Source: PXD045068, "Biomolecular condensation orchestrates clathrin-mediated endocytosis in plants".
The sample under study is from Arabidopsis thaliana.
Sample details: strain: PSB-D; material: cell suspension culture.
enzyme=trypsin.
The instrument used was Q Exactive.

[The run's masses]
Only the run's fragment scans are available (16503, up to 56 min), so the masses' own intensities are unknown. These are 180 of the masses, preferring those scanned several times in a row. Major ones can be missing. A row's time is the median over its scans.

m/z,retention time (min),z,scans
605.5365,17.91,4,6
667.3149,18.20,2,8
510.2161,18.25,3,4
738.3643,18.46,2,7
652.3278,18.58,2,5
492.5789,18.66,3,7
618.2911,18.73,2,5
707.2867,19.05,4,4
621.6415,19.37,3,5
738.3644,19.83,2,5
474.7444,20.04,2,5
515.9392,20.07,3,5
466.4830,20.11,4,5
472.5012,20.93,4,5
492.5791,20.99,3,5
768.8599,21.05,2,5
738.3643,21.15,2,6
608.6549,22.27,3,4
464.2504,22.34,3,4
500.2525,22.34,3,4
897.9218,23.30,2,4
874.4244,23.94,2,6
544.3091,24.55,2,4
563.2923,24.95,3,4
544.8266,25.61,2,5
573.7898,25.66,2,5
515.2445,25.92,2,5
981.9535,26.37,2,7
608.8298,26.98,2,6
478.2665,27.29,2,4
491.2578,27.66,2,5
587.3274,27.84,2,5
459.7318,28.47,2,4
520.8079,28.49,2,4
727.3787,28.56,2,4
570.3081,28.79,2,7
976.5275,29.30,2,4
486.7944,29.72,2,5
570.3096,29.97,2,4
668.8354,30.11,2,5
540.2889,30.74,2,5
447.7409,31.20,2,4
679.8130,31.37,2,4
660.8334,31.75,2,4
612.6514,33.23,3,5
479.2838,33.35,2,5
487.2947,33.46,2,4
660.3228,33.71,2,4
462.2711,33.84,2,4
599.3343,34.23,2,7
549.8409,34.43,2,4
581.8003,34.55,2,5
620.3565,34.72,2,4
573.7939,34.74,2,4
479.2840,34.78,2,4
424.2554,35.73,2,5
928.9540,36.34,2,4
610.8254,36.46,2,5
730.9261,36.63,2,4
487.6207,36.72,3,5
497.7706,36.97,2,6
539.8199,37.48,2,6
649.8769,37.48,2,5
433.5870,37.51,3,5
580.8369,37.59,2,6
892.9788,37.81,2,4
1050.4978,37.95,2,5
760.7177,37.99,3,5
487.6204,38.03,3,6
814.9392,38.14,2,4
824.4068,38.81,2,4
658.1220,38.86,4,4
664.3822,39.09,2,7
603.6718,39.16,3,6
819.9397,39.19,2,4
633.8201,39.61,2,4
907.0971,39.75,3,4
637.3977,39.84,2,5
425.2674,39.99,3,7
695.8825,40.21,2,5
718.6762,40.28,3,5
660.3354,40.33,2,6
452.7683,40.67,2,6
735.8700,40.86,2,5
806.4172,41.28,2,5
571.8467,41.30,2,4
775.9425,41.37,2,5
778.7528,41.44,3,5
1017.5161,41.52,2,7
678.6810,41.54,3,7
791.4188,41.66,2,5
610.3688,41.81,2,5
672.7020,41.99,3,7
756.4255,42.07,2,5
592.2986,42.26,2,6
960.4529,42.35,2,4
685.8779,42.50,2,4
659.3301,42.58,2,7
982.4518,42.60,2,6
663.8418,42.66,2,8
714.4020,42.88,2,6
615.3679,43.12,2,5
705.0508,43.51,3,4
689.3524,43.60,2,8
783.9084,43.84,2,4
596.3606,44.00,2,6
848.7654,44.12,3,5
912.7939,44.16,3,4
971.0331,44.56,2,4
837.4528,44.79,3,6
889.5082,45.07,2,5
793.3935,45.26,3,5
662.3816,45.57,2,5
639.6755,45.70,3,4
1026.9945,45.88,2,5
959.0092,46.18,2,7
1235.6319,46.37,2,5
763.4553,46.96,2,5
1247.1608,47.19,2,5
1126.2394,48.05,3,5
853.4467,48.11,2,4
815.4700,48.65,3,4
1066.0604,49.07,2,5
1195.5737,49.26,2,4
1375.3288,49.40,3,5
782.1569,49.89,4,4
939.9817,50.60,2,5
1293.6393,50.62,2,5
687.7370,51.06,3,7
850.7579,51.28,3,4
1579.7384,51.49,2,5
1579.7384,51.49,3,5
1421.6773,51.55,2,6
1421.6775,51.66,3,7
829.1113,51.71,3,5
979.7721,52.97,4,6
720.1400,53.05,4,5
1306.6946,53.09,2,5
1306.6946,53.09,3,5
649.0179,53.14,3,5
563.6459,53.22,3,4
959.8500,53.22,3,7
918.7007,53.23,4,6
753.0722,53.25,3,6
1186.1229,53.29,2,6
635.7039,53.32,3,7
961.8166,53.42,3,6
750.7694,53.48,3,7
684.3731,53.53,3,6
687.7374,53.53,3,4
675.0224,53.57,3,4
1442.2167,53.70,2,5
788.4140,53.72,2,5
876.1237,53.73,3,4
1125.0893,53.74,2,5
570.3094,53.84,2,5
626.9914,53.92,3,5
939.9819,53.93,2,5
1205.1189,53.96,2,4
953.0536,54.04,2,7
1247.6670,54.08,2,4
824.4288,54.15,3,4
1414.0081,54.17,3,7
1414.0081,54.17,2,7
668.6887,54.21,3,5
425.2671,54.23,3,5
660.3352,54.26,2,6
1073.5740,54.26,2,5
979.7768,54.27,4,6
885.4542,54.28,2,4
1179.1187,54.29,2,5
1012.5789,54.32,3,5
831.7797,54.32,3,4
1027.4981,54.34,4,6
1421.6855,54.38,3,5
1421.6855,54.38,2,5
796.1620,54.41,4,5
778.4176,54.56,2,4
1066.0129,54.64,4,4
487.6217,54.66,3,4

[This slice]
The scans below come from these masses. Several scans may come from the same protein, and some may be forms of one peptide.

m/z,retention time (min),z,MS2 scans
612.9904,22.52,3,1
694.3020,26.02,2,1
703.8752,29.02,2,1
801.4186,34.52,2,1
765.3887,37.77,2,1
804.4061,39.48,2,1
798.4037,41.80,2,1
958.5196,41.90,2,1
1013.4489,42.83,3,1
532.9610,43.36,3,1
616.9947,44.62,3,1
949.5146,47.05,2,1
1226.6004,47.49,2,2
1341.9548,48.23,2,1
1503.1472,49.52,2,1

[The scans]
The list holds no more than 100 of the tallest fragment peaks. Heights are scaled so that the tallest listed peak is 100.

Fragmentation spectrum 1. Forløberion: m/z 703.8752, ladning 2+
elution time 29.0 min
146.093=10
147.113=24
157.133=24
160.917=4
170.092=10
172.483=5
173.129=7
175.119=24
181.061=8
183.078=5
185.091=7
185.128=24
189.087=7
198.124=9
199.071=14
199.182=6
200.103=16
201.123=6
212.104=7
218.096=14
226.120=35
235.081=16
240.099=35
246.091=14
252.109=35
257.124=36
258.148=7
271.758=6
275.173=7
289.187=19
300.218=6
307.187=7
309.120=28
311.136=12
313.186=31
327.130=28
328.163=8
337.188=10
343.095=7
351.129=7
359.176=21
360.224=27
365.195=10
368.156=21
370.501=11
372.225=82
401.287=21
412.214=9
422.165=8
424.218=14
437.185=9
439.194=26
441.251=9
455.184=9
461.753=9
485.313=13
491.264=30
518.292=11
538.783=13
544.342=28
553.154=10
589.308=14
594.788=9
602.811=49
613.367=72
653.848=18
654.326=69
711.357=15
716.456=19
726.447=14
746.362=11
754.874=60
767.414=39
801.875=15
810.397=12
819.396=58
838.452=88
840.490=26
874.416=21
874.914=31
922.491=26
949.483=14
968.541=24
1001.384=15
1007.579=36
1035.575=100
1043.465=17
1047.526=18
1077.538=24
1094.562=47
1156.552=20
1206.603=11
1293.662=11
Candidates: {"LAQQQALYMAAAK": 0.99}
Source protein: ADP-ribosylation factor GTPase-activating protein AGD5 (AGD5, Q9FL69)
Annotated peaks: 838.452 [y8], 654.326 [y6], 1094.562 [y10], 767.414 [y7], 313.186 [b3], 491.264 [y5], 360.224 [y4], 157.133 [a2], 1077.538 [y10-NH3], 147.113 [y1], 185.128 [b2], 289.187 [y3], 1047.526 [b9], 949.483 [y9-NH3], 424.218 [b4-NH3], 1293.662 [y12], 437.185 [internal YMAA], 441.251 [b4], 328.163 [internal AQQ], 201.123 [y2-NH3]

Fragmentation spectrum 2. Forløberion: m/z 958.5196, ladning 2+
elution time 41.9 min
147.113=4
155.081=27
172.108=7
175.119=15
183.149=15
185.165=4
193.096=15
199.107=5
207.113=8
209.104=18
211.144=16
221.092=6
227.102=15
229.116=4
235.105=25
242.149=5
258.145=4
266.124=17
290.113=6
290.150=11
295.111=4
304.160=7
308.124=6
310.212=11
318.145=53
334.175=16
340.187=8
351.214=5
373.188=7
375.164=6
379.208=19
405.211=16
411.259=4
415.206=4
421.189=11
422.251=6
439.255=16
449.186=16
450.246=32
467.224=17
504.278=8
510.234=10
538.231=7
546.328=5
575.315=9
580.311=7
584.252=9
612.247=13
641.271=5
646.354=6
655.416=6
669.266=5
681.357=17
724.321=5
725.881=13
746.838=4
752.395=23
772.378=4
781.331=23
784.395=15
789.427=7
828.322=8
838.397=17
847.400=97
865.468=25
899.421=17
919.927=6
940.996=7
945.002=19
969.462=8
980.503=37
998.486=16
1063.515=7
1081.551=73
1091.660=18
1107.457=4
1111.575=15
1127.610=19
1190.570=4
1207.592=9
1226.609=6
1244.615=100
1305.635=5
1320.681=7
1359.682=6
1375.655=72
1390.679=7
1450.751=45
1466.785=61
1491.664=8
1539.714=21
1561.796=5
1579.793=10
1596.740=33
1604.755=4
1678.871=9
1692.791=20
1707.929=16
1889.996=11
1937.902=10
Candidates: {"AHGLAPEIPEDLYHLIK": 0.90}
Source protein: Small ribosomal subunit protein uS15z (RPS13A, P59223) (or a close relative)
Annotated peaks: 1466.785 [y12], 450.246 [b5], 1127.610 [y9], 379.208 [b4], 209.104 [b2], 266.124 [b3], 1707.929 [y15], 789.427 [b8], 422.251 [a5], 351.214 [a4], 772.378 [b14^2], 147.113 [y1]
Probable second peptide in the scan: GYPGYMYTDLATIYER (2+, m/z 956.94): 175.119 [y1], 221.092 [b2], 304.160 [y2], 318.145 [b3], 375.164 [b4], 467.224 [y3], 538.231 [b5], 580.311 [y4], 669.266 [b6], 681.357 [y5], 752.395 [y6], 980.503 [y8], 1081.551 [y9], 1244.615 [y10], 1375.655 [y11], 1692.791 [y14]

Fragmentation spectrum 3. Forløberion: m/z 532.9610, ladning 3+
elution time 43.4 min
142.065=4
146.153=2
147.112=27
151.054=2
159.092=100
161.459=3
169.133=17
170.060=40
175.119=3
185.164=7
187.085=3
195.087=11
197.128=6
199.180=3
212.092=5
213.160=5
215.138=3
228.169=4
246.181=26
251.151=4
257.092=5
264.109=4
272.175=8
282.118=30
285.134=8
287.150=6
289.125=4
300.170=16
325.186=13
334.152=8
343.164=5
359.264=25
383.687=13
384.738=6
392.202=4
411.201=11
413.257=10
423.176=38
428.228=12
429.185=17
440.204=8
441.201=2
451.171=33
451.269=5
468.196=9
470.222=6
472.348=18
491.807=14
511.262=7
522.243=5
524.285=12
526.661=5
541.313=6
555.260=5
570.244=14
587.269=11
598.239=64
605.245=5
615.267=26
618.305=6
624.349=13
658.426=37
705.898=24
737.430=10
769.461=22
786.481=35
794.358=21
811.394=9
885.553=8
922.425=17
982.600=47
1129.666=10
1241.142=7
Candidates: {"WSGHFPVQWLIVK": 0.99}
Source protein: YTH domain-containing family protein (C24_LOCUS2759, A0A5S9W7C2)
Annotated peaks: 159.092 [W immonium], 982.600 [y8], 658.426 [y5], 786.481 [y6], 282.118 [internal SGH], 147.112 [y1], 615.267 [b5], 246.181 [y2], 359.264 [y3], 705.898 [y12^2], 769.461 [y6-NH3], 472.348 [y4], 922.425 [b8-NH3], 429.185 [internal SGHF], 169.133 [internal PV-CO], 300.170 [internal WL], 491.807 [y8^2], 325.186 [internal PVQ], 624.349 [internal PVQWL], 428.228 [internal QWL], 195.087 [internal GH], 587.269 [a5], 1129.666 [y9], 413.257 [internal WLI], 737.430 [internal PVQWLI], 468.196 [b4], 811.394 [b7], 285.134 [internal HF], 272.175 [internal WL-CO], 440.204 [a4], 885.553 [y7], 511.262 [internal PVQW], 185.164 [internal IV-CO], 541.313 [internal QWLI], 470.222 [b8^2], 197.128 [internal PV], 213.160 [internal IV], 228.169 [y4-NH3^2], 264.109 [internal SGH-H2O]

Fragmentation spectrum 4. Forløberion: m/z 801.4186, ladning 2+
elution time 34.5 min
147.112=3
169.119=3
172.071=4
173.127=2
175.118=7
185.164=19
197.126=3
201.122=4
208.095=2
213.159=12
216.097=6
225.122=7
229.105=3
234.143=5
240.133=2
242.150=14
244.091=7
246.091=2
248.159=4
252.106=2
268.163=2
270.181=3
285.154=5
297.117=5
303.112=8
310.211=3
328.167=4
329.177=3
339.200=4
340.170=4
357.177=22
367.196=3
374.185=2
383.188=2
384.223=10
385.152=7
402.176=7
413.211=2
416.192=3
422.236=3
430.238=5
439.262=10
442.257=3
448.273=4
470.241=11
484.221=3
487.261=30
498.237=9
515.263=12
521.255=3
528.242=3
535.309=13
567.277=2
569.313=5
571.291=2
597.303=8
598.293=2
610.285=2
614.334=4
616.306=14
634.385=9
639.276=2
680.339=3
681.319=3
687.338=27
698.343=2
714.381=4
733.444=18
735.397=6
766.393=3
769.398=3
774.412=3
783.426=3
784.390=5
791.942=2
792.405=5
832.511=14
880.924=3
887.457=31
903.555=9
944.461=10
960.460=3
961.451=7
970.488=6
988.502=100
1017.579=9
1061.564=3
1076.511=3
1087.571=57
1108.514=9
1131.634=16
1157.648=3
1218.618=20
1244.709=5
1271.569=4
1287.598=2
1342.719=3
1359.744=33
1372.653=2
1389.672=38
Candidates: {"VLGNMVTSLAEGPSAR": 0.99}
Source protein: hypothetical protein (AXX17_At5g12410, A0A178UJH3)
Annotated peaks: 988.502 [y10], 1087.571 [y11], 1389.672 [y14], 887.457 [y9], 487.261 [y5], 687.338 [y7], 1218.618 [y12], 185.164 [a2], 616.306 [y6], 515.263 [b5], 213.159 [b2], 384.223 [b4], 498.237 [b5-NH3], 597.303 [b6-NH3], 303.112 [internal GNM], 175.118 [y1], 402.176 [internal GNMV], 970.488 [y10-H2O], 792.405 [parent-H2O^2], 285.154 [internal LGN], 430.238 [y4], 201.122 [internal VT], 172.071 [internal GN], 614.334 [b6], 270.181 [b3], 416.192 [internal LGNM], 367.196 [b4-NH3], 173.127 [internal VT-CO], 598.293 [y6-H2O], 1372.653 [y14-NH3], 246.091 [internal NM], 413.211 [y4-NH3]

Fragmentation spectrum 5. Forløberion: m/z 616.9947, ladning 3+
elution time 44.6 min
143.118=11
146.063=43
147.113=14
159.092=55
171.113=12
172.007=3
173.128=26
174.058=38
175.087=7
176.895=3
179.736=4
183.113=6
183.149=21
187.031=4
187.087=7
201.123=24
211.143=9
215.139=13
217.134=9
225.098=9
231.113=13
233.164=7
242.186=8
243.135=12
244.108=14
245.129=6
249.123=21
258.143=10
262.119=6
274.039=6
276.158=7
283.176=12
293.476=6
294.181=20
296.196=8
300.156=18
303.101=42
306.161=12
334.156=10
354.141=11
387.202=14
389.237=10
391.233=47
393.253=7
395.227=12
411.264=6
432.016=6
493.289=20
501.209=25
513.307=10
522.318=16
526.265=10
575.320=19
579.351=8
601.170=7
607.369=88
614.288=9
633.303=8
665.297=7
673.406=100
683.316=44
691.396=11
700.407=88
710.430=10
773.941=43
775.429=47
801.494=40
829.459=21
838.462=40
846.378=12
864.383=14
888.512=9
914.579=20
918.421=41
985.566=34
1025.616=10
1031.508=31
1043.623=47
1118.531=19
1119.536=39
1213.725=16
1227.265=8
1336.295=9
Candidates: {"(+42.01)-MEFWGIEIKPGKPFK": 0.99}
Source protein: Histone deacetylase HDT4 (HDT4, Q9M4T3)
Annotated peaks: 673.406 [y6], 607.369 [y11^2], 700.407 [y12^2], 159.092 [W immonium], 391.233 [y3], 1043.623 [y9], 773.941 [y13^2], 146.063 [a1], 303.101 [b2], 838.462 [y14^2], 801.494 [y7], 174.058 [b1], 829.459 [y14-H2O^2], 914.579 [y8], 294.181 [y2], 300.156 [internal GIE], 1213.725 [y11], 522.318 [y9^2], 244.108 [internal WG], 147.113 [y1], 215.139 [internal IE-CO], 171.113 [internal GI], 283.176 [internal KPG], 306.161 [internal FW-CO], 243.135 [internal IE], 143.118 [internal GI-CO], 691.396 [y12-H2O^2], 513.307 [y9-H2O^2], 334.156 [internal FW], 1025.616 [y9-H2O], 217.134 [internal PF-CO], 242.186 [internal IK], 245.129 [internal PF]
Probable second peptide in the scan: ISLFNMMTFK (2+, m/z 616.31): 201.123 [b2], 395.227 [y3], 526.265 [y4], 575.320 [b5], 918.421 [y7], 1031.508 [y8], 1118.531 [y9]

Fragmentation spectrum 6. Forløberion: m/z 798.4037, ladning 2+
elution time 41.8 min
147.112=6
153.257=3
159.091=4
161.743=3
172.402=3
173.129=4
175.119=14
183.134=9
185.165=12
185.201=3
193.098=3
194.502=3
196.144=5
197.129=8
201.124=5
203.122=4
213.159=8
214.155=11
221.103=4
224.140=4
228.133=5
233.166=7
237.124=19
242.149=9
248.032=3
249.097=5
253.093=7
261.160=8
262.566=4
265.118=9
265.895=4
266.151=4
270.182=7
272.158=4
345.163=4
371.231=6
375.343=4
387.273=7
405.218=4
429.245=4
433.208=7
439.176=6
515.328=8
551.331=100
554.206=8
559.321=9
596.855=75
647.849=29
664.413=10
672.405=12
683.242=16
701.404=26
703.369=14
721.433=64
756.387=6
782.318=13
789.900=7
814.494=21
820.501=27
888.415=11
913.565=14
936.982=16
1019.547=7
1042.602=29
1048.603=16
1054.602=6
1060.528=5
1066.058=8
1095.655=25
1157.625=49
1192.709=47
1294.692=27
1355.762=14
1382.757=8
Candidates: {"(+42.01)-MQHDEVIWQVIR": 0.99}
Source protein: Protein MAK16 homolog (At1g23280, F4I4Q1)
Annotated peaks: 1157.625 [y9], 1042.602 [y8], 647.849 [y10^2], 1294.692 [y10], 701.404 [y5], 814.494 [y6], 683.242 [b5], 913.565 [y7], 175.119 [y1], 703.369 [y11-NH3^2], 782.318 [b6], 554.206 [b4], 515.328 [y4], 789.900 [parent-NH3^2], 387.273 [y3], 439.176 [b3], 159.091 [W immonium]
Probable second peptide in the scan: QIYPPINVLPSLSR (2+, m/z 798.96): 242.149 [b2], 559.321 [y5], 672.405 [y6], 1095.655 [y10], 1192.709 [y11], 1355.762 [y12]

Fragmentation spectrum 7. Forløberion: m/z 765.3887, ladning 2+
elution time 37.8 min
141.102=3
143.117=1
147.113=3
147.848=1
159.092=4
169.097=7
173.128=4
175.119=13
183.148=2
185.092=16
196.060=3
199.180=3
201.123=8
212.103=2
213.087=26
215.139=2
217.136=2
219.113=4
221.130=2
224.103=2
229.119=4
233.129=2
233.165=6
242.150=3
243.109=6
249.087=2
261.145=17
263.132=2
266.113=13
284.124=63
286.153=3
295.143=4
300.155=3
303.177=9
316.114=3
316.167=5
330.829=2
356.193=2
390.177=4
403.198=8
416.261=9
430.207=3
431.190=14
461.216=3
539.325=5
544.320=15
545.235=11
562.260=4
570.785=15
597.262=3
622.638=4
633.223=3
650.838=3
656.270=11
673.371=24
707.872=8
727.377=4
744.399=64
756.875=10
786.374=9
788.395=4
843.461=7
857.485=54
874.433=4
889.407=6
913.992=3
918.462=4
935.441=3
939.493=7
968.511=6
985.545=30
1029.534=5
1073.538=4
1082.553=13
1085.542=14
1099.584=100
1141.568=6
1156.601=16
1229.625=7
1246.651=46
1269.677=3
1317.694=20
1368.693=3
Candidates: {"DPAFNQLAEQLQR": 0.99}
Source protein: Ankyrin repeat domain-containing protein 2A (AKR2A, Q9SAR5)
Annotated peaks: 1099.584 [y9], 744.399 [y6], 284.124 [b3], 857.485 [y7], 1246.651 [y10], 985.545 [y8], 213.087 [b2], 1317.694 [y11], 185.092 [a2], 544.320 [y4], 431.190 [b4], 266.113 [b3-H2O], 175.119 [y1], 1082.553 [y9-NH3], 545.235 [b5], 656.270 [b6-NH3], 756.875 [parent-NH3^2], 786.374 [b7], 303.177 [y2], 416.261 [y3], 403.198 [a4], 707.872 [y12^2], 1229.625 [y10-NH3], 169.097 [internal PA], 243.109 [internal NQ], 968.511 [y8-NH3], 316.167 [internal PAF], 727.377 [y6-NH3], 390.177 [internal FNQ], 219.113 [internal AF], 430.207 [internal PAFN], 650.838 [y11-NH3^2], 286.153 [y2-NH3], 461.216 [internal AFNQ], 242.150 [internal QL], 141.102 [internal PA-CO], 356.193 [internal NQL]

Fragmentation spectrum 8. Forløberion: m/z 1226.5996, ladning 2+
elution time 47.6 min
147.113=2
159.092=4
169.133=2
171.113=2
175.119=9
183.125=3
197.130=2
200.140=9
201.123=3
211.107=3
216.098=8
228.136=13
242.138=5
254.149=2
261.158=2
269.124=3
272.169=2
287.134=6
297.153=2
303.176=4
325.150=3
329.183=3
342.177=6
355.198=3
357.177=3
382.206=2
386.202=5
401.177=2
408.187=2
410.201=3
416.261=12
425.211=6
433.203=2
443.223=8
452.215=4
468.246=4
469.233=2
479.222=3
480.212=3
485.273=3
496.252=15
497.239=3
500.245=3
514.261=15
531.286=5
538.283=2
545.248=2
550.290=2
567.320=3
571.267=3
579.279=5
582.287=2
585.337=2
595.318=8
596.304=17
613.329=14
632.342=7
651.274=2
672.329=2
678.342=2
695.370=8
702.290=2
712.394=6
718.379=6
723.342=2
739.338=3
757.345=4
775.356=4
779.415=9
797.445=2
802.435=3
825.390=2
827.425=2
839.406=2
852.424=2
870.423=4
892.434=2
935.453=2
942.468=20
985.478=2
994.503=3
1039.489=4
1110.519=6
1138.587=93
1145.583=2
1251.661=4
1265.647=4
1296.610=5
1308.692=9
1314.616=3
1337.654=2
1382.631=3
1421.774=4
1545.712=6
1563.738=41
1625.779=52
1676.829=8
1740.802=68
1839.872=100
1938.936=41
Candidates: {"SATLDTWLPEQVAFIQSMGNDK selected as M+1": 0.85, "none of these": 0.15}
Source protein: ADP-ribosylation factor GTPase-activating protein AGD5 (AGD5, Q9FL69)
Annotated peaks: 1563.738 [y14], 596.304 [y11-H2O^2], 1676.829 [y15], 1545.712 [y14-H2O], 1110.519 [y10], 775.356 [b7], 1039.489 [y9], 757.345 [b7-H2O], 159.092 [W immonium], 870.423 [b8-H2O], 571.267 [b6-H2O], 355.198 [b4-H2O], 433.203 [y4], 1337.654 [y12], 651.274 [y6], 147.113 [y1]

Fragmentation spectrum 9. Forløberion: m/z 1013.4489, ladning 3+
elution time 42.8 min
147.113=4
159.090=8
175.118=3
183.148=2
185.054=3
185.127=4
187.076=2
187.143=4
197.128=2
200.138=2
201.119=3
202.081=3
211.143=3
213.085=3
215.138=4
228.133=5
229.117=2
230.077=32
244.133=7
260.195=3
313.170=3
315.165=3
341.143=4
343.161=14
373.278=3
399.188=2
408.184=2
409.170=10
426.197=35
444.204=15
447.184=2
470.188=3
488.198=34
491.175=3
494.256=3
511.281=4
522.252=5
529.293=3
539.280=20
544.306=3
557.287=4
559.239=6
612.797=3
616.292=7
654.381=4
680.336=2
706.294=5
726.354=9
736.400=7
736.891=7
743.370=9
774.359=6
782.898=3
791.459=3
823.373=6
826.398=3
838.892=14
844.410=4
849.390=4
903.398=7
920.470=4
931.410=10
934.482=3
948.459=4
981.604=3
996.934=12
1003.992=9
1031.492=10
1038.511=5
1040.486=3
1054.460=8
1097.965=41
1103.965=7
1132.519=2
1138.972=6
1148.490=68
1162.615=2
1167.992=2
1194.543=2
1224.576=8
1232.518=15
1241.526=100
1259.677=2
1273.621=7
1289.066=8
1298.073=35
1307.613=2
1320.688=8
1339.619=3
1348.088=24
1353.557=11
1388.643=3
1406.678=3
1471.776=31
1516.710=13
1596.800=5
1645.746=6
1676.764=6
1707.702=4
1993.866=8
Candidates: {"DNLTLWTSDMTDEAGDEIKEASKPDGAE": 0.99}
Source protein: 14-3-3-like protein GF14 psi (GRF3, P42644)
Annotated peaks: 1241.526 [y23^2], 1148.490 [y22^2], 1097.965 [y21^2], 1298.073 [y24^2], 426.197 [b4-H2O], 488.198 [y5], 230.077 [b2], 539.280 [b5-H2O], 1232.518 [y23-H2O^2], 444.204 [b4], 343.161 [b3], 1516.710 [y15], 996.934 [y19^2], 1031.492 [y10], 931.410 [y18^2], 743.370 [b6], 726.354 [b6-NH3], 1054.460 [y20^2], 159.090 [W immonium], 1289.066 [y24-H2O^2], 616.292 [y6], 903.398 [y9], 1273.621 [y12], 1645.746 [y16], 823.373 [y16^2], 774.359 [y8], 228.133 [internal NL], 341.143 [internal PDGA], 557.287 [b5], 215.138 [internal LT], 844.410 [b7], 187.143 [internal LT-CO], 213.085 [internal PD], 202.081 [a2], 826.398 [b7-H2O], 529.293 [a5], 1388.643 [y13], 315.165 [a3], 470.188 [y5-H2O], 197.128 [internal LT-H2O], 200.138 [internal NL-CO]

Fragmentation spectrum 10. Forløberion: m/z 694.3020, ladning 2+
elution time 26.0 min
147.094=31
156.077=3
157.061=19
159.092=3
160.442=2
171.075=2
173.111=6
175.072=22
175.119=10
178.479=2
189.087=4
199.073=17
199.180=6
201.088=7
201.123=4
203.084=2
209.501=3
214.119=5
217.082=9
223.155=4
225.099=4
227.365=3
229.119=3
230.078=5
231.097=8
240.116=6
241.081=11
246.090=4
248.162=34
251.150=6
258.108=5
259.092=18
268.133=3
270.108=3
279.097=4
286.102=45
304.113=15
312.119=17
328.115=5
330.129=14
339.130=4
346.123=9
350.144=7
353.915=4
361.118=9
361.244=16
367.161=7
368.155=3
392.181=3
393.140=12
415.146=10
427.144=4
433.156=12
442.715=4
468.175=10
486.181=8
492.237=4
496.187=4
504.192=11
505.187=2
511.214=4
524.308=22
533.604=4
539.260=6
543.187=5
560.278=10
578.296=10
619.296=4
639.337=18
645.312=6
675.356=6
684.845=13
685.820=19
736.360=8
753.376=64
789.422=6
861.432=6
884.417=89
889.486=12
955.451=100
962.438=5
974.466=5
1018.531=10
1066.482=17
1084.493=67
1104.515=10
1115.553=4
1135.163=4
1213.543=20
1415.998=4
Candidates: {"SSEEAMNDYITK": 0.90}
Source protein: Acyl-CoA-binding domain-containing protein 6 (ACBP6, P57752)
Annotated peaks: 955.451 [y8], 884.417 [y7], 1084.493 [y9], 753.376 [y6], 286.102 [b3-H2O], 248.162 [y2], 175.072 [b2], 524.308 [y4], 1213.543 [y10], 157.061 [b2-H2O], 639.337 [y5], 259.092 [internal EE], 312.119 [internal EEA-H2O], 199.073 [internal SE-H2O], 1066.482 [y9-H2O], 361.244 [y3], 304.113 [b3], 330.129 [internal EEA], 433.156 [b4], 393.140 [internal NDY], 504.192 [b5], 241.081 [internal EE-H2O], 415.146 [b4-H2O], 346.123 [internal SEE], 217.082 [internal SE], 361.118 [internal MND], 736.360 [y6-NH3], 486.181 [b5-H2O], 231.097 [internal EE-CO], 201.088 [internal EA], 328.115 [internal SEE-H2O], 230.078 [internal ND], 442.715 [y7^2], 246.090 [internal MN], 189.087 [internal SE-CO], 279.097 [internal DY], 392.181 [internal DYI], 203.084 [internal AM]

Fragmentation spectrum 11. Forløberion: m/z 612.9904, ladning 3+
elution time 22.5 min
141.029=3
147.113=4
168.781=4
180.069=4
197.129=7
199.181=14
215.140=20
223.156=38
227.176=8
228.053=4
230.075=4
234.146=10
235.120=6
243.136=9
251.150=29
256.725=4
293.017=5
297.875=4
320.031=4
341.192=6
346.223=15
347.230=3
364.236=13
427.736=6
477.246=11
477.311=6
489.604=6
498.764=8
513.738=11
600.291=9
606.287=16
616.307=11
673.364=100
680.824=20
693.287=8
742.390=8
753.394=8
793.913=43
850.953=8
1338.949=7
Candidates: {"HIIIESNDNKPVTNSR": 0.90}
Source protein: YTH domain-containing family protein (C24_LOCUS2759, A0A5S9W7C2)
Annotated peaks: 673.364 [y6], 793.913 [y14^2], 223.156 [a2], 251.150 [b2], 680.824 [y12^2], 215.140 [internal IE-CO], 346.223 [b3-H2O], 199.181 [internal II-CO], 364.236 [b3], 616.307 [y11^2], 477.246 [y4], 243.136 [internal IE], 227.176 [internal II], 197.129 [internal PV]

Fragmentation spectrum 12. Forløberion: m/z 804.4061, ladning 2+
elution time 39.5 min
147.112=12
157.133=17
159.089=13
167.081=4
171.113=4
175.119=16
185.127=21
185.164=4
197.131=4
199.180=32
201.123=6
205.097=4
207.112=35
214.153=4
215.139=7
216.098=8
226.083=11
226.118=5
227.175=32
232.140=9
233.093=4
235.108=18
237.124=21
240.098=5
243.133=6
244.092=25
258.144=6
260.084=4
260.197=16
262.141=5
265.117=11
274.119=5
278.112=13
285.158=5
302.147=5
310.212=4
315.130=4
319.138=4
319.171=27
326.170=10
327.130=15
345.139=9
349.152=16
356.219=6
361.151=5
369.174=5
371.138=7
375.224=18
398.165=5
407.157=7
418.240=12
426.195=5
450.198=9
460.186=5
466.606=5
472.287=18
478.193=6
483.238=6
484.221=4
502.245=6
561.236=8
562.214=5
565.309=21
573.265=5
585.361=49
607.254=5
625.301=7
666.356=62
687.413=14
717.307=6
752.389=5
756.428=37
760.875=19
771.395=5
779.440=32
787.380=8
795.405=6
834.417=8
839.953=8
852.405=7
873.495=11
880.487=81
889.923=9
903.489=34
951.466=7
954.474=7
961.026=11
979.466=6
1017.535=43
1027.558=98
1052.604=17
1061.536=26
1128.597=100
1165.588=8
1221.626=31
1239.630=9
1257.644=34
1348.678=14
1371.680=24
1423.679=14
Candidates: {"LASDGFNFGNPIDLK": 0.99}
Source protein: Protein BASIC PENTACYSTEINE2 (BPC2, Q9LDE2)
Annotated peaks: 585.361 [y5], 1017.535 [y9], 756.428 [y7], 903.489 [y8], 1221.626 [y11], 185.127 [b2], 375.224 [y3], 157.133 [a2], 260.197 [y2], 1423.679 [y13], 147.112 [y1], 326.170 [internal PID], 407.157 [internal SDGF], 795.405 [parent-H2O^2], 426.195 [b5-H2O], 573.265 [b6-H2O], 369.174 [b4-H2O], 319.138 [internal GFN]
Probable second peptide in the scan: AYNETFTLTFVSGR (2+, m/z 803.40): 175.119 [y1], 232.140 [y2], 235.108 [b2], 319.171 [y3], 349.152 [b3], 418.240 [y4], 478.193 [b4], 565.309 [y5], 666.356 [y6], 779.440 [y7], 880.487 [y8], 1027.558 [y9], 1128.597 [y10], 1257.644 [y11], 1371.680 [y12]

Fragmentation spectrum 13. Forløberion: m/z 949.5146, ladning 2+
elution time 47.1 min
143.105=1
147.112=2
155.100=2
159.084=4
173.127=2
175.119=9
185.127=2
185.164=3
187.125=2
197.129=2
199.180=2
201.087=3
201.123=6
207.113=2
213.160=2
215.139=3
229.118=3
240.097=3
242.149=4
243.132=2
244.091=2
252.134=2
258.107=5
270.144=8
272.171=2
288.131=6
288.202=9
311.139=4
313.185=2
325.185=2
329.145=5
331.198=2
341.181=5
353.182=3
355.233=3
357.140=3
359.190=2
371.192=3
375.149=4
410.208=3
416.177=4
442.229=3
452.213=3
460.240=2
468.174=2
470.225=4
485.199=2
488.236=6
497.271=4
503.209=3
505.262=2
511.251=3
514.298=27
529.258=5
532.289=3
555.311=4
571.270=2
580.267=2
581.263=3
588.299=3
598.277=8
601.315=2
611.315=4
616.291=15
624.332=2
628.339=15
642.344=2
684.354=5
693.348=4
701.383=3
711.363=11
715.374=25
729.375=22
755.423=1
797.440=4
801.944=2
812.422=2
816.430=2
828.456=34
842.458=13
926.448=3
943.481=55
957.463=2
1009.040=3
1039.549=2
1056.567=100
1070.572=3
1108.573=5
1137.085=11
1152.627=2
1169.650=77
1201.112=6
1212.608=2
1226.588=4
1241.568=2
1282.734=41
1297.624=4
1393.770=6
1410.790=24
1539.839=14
Candidates: {"LSSAEQLILDLSNPELR": 0.99}
Source protein: hypothetical protein (AXX17_At5g12410, A0A178UJH3)
Annotated peaks: 1056.567 [y9], 1169.650 [y10], 943.481 [y8], 1282.734 [y11], 828.456 [y7], 514.298 [y4], 715.374 [y6], 1410.790 [y12], 729.375 [b7], 616.291 [b6], 628.339 [y5], 1539.839 [y13], 842.458 [b8], 711.363 [b7-H2O], 288.202 [y2], 175.119 [y1], 598.277 [b6-H2O], 270.144 [b3-H2O], 1393.770 [y12-NH3], 201.123 [b2], 488.236 [b5], 341.181 [b4-H2O], 258.107 [internal EQ], 329.145 [internal AEQ], 375.149 [internal SSAE], 242.149 [internal QL], 416.177 [internal SAEQ], 497.271 [y4-NH3], 611.315 [y5-NH3], 470.225 [b5-H2O], 240.097 [internal EQ-H2O], 215.139 [internal EL-CO], 353.182 [internal EQL-H2O], 926.448 [y8-NH3], 371.192 [internal EQL], 442.229 [internal AEQL], 701.383 [a7], 1070.572 [b10], 201.087 [internal AE], 355.233 [internal QLI], 229.118 [internal LD], 588.299 [a6], 243.132 [internal EL], 460.240 [a5], 359.190 [b4], 1039.549 [y9-NH3], 331.198 [a4], 173.127 [a2], 1152.627 [y10-NH3]

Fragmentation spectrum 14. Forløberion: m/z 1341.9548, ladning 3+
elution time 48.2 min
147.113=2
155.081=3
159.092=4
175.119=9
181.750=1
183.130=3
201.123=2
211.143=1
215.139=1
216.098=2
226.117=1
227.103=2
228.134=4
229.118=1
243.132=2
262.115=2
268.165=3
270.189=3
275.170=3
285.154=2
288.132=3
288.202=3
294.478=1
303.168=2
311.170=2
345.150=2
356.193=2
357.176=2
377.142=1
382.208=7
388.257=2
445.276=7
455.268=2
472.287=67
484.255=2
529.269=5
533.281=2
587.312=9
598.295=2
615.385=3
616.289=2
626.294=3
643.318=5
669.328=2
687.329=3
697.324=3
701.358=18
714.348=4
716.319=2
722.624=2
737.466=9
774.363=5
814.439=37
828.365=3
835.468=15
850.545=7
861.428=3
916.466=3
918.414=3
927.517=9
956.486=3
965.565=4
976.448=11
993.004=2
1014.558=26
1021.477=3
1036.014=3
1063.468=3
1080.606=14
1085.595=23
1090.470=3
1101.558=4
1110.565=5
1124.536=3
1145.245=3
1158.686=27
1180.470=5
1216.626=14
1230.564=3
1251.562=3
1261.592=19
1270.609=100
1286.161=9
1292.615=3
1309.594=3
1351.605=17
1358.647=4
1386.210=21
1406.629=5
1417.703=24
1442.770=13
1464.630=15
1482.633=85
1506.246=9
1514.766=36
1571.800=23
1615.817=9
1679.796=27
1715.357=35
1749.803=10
Candidates: {"SSKPESASGSSTSSAMPGLNFNAFDFSNMASILNDPSIR selected as M+2": 0.95}
Source protein: Ankyrin repeat domain-containing protein 2A (AKR2A, Q9SAR5)
Annotated peaks: 1270.609 [y23^2], 1482.633 [b16], 472.287 [y4], 814.439 [y7], 1679.796 [y15], 1014.558 [y9], 1417.703 [y13], 1085.595 [y10], 1261.592 [y23-H2O^2], 701.358 [y6], 1351.605 [b15], 1464.630 [b16-H2O], 1216.626 [y11], 1749.803 [b19], 927.517 [y8], 587.312 [y5], 175.119 [y1], 382.208 [b4-H2O], 529.269 [b5], 774.363 [b8], 643.318 [internal PGLNFN], 1406.629 [y26-NH3^2], 228.134 [y4-NH3^2], 687.329 [b7], 275.170 [a3], 268.165 [internal PGL], 288.202 [y2], 918.414 [b10], 155.081 [internal PG], 270.189 [y2-H2O], 455.268 [y4-NH3], 669.328 [b7-H2O], 216.098 [internal ASG], 227.103 [internal PE], 616.289 [b6], 303.168 [b3], 201.123 [internal SI], 285.154 [b3-H2O]

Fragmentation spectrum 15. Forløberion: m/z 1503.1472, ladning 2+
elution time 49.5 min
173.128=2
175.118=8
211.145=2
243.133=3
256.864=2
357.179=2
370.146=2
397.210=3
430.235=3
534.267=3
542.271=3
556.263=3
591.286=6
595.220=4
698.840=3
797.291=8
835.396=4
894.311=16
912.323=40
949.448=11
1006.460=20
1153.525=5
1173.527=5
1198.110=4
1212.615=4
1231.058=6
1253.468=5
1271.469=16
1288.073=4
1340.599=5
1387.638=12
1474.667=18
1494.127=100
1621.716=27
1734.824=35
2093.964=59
Candidates: {"EGMGGGGGGHDPFDIFSSFFGGGPFGGNTSR": 0.90}
Source protein: Chaperone protein dnaJ 3 (ATJ3, Q94AW8)
Annotated peaks: 1494.127 [parent-H2O^2], 2093.964 [y20], 912.323 [b11], 1734.824 [y17], 1621.716 [y16], 1006.460 [y11], 1474.667 [y15], 894.311 [b11-H2O], 1271.469 [b14], 1387.638 [y14], 949.448 [y10], 797.291 [b10], 175.118 [y1], 591.286 [y6], 1173.527 [y22^2], 1153.525 [y12], 1253.468 [b14-H2O], 835.396 [y8], 534.267 [y5]

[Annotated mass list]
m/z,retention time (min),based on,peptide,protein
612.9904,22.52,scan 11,HIIIESNDNKPVTNSR,YTH domain-containing family protein (A0A5S9W7C2)
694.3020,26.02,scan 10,SSEEAMNDYITK,ACBP6
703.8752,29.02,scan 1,LAQQQALYMAAAK,AGD5
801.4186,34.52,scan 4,VLGNMVTSLAEGPSAR,hypothetical protein (A0A178UJH3)
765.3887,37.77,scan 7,DPAFNQLAEQLQR,AKR2A
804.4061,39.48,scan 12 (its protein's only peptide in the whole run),LASDGFNFGNPIDLK,BPC2 (rests on one peptide)
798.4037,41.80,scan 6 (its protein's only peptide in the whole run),(+42.01)-MQHDEVIWQVIR,Protein MAK16 homolog (F4I4Q1) (rests on one peptide)
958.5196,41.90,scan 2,AHGLAPEIPEDLYHLIK,RPS13A (or a close relative)
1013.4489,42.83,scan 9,DNLTLWTSDMTDEAGDEIKEASKPDGAE,GRF3
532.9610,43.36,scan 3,WSGHFPVQWLIVK,YTH domain-containing family protein (A0A5S9W7C2)
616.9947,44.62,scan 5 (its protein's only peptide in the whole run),(+42.01)-MEFWGIEIKPGKPFK,HDT4 (rests on one peptide)
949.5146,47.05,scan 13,LSSAEQLILDLSNPELR,hypothetical protein (A0A178UJH3)
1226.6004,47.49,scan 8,SATLDTWLPEQVAFIQSMGNDK selected as M+1,AGD5
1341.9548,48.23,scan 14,SSKPESASGSSTSSAMPGLNFNAFDFSNMASILNDPSIR selected as M+2,AKR2A
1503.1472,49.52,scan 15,EGMGGGGGGHDPFDIFSSFFGGGPFGGNTSR,ATJ3

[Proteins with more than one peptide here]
- Scans 1 and 8: 2 peptides of ADP-ribosylation factor GTPase-activating protein AGD5 (AGD5, Q9FL69). These scans cover residues 70-91 and 339-351 of its 483 residues.
- Scans 3 and 11: 2 peptides of YTH domain-containing family protein (C24_LOCUS2759, A0A5S9W7C2). These scans cover residues 419-431 and 440-455 of its 544 residues.
- Scans 4 and 13: 2 peptides of hypothetical protein (AXX17_At5g12410, A0A178UJH3). These scans cover residues 31-47 and 224-239 of its 311 residues.
- Scans 7 and 14: 2 peptides of Ankyrin repeat domain-containing protein 2A (AKR2A, Q9SAR5). These scans cover residues 24-62 and 71-83 of its 342 residues.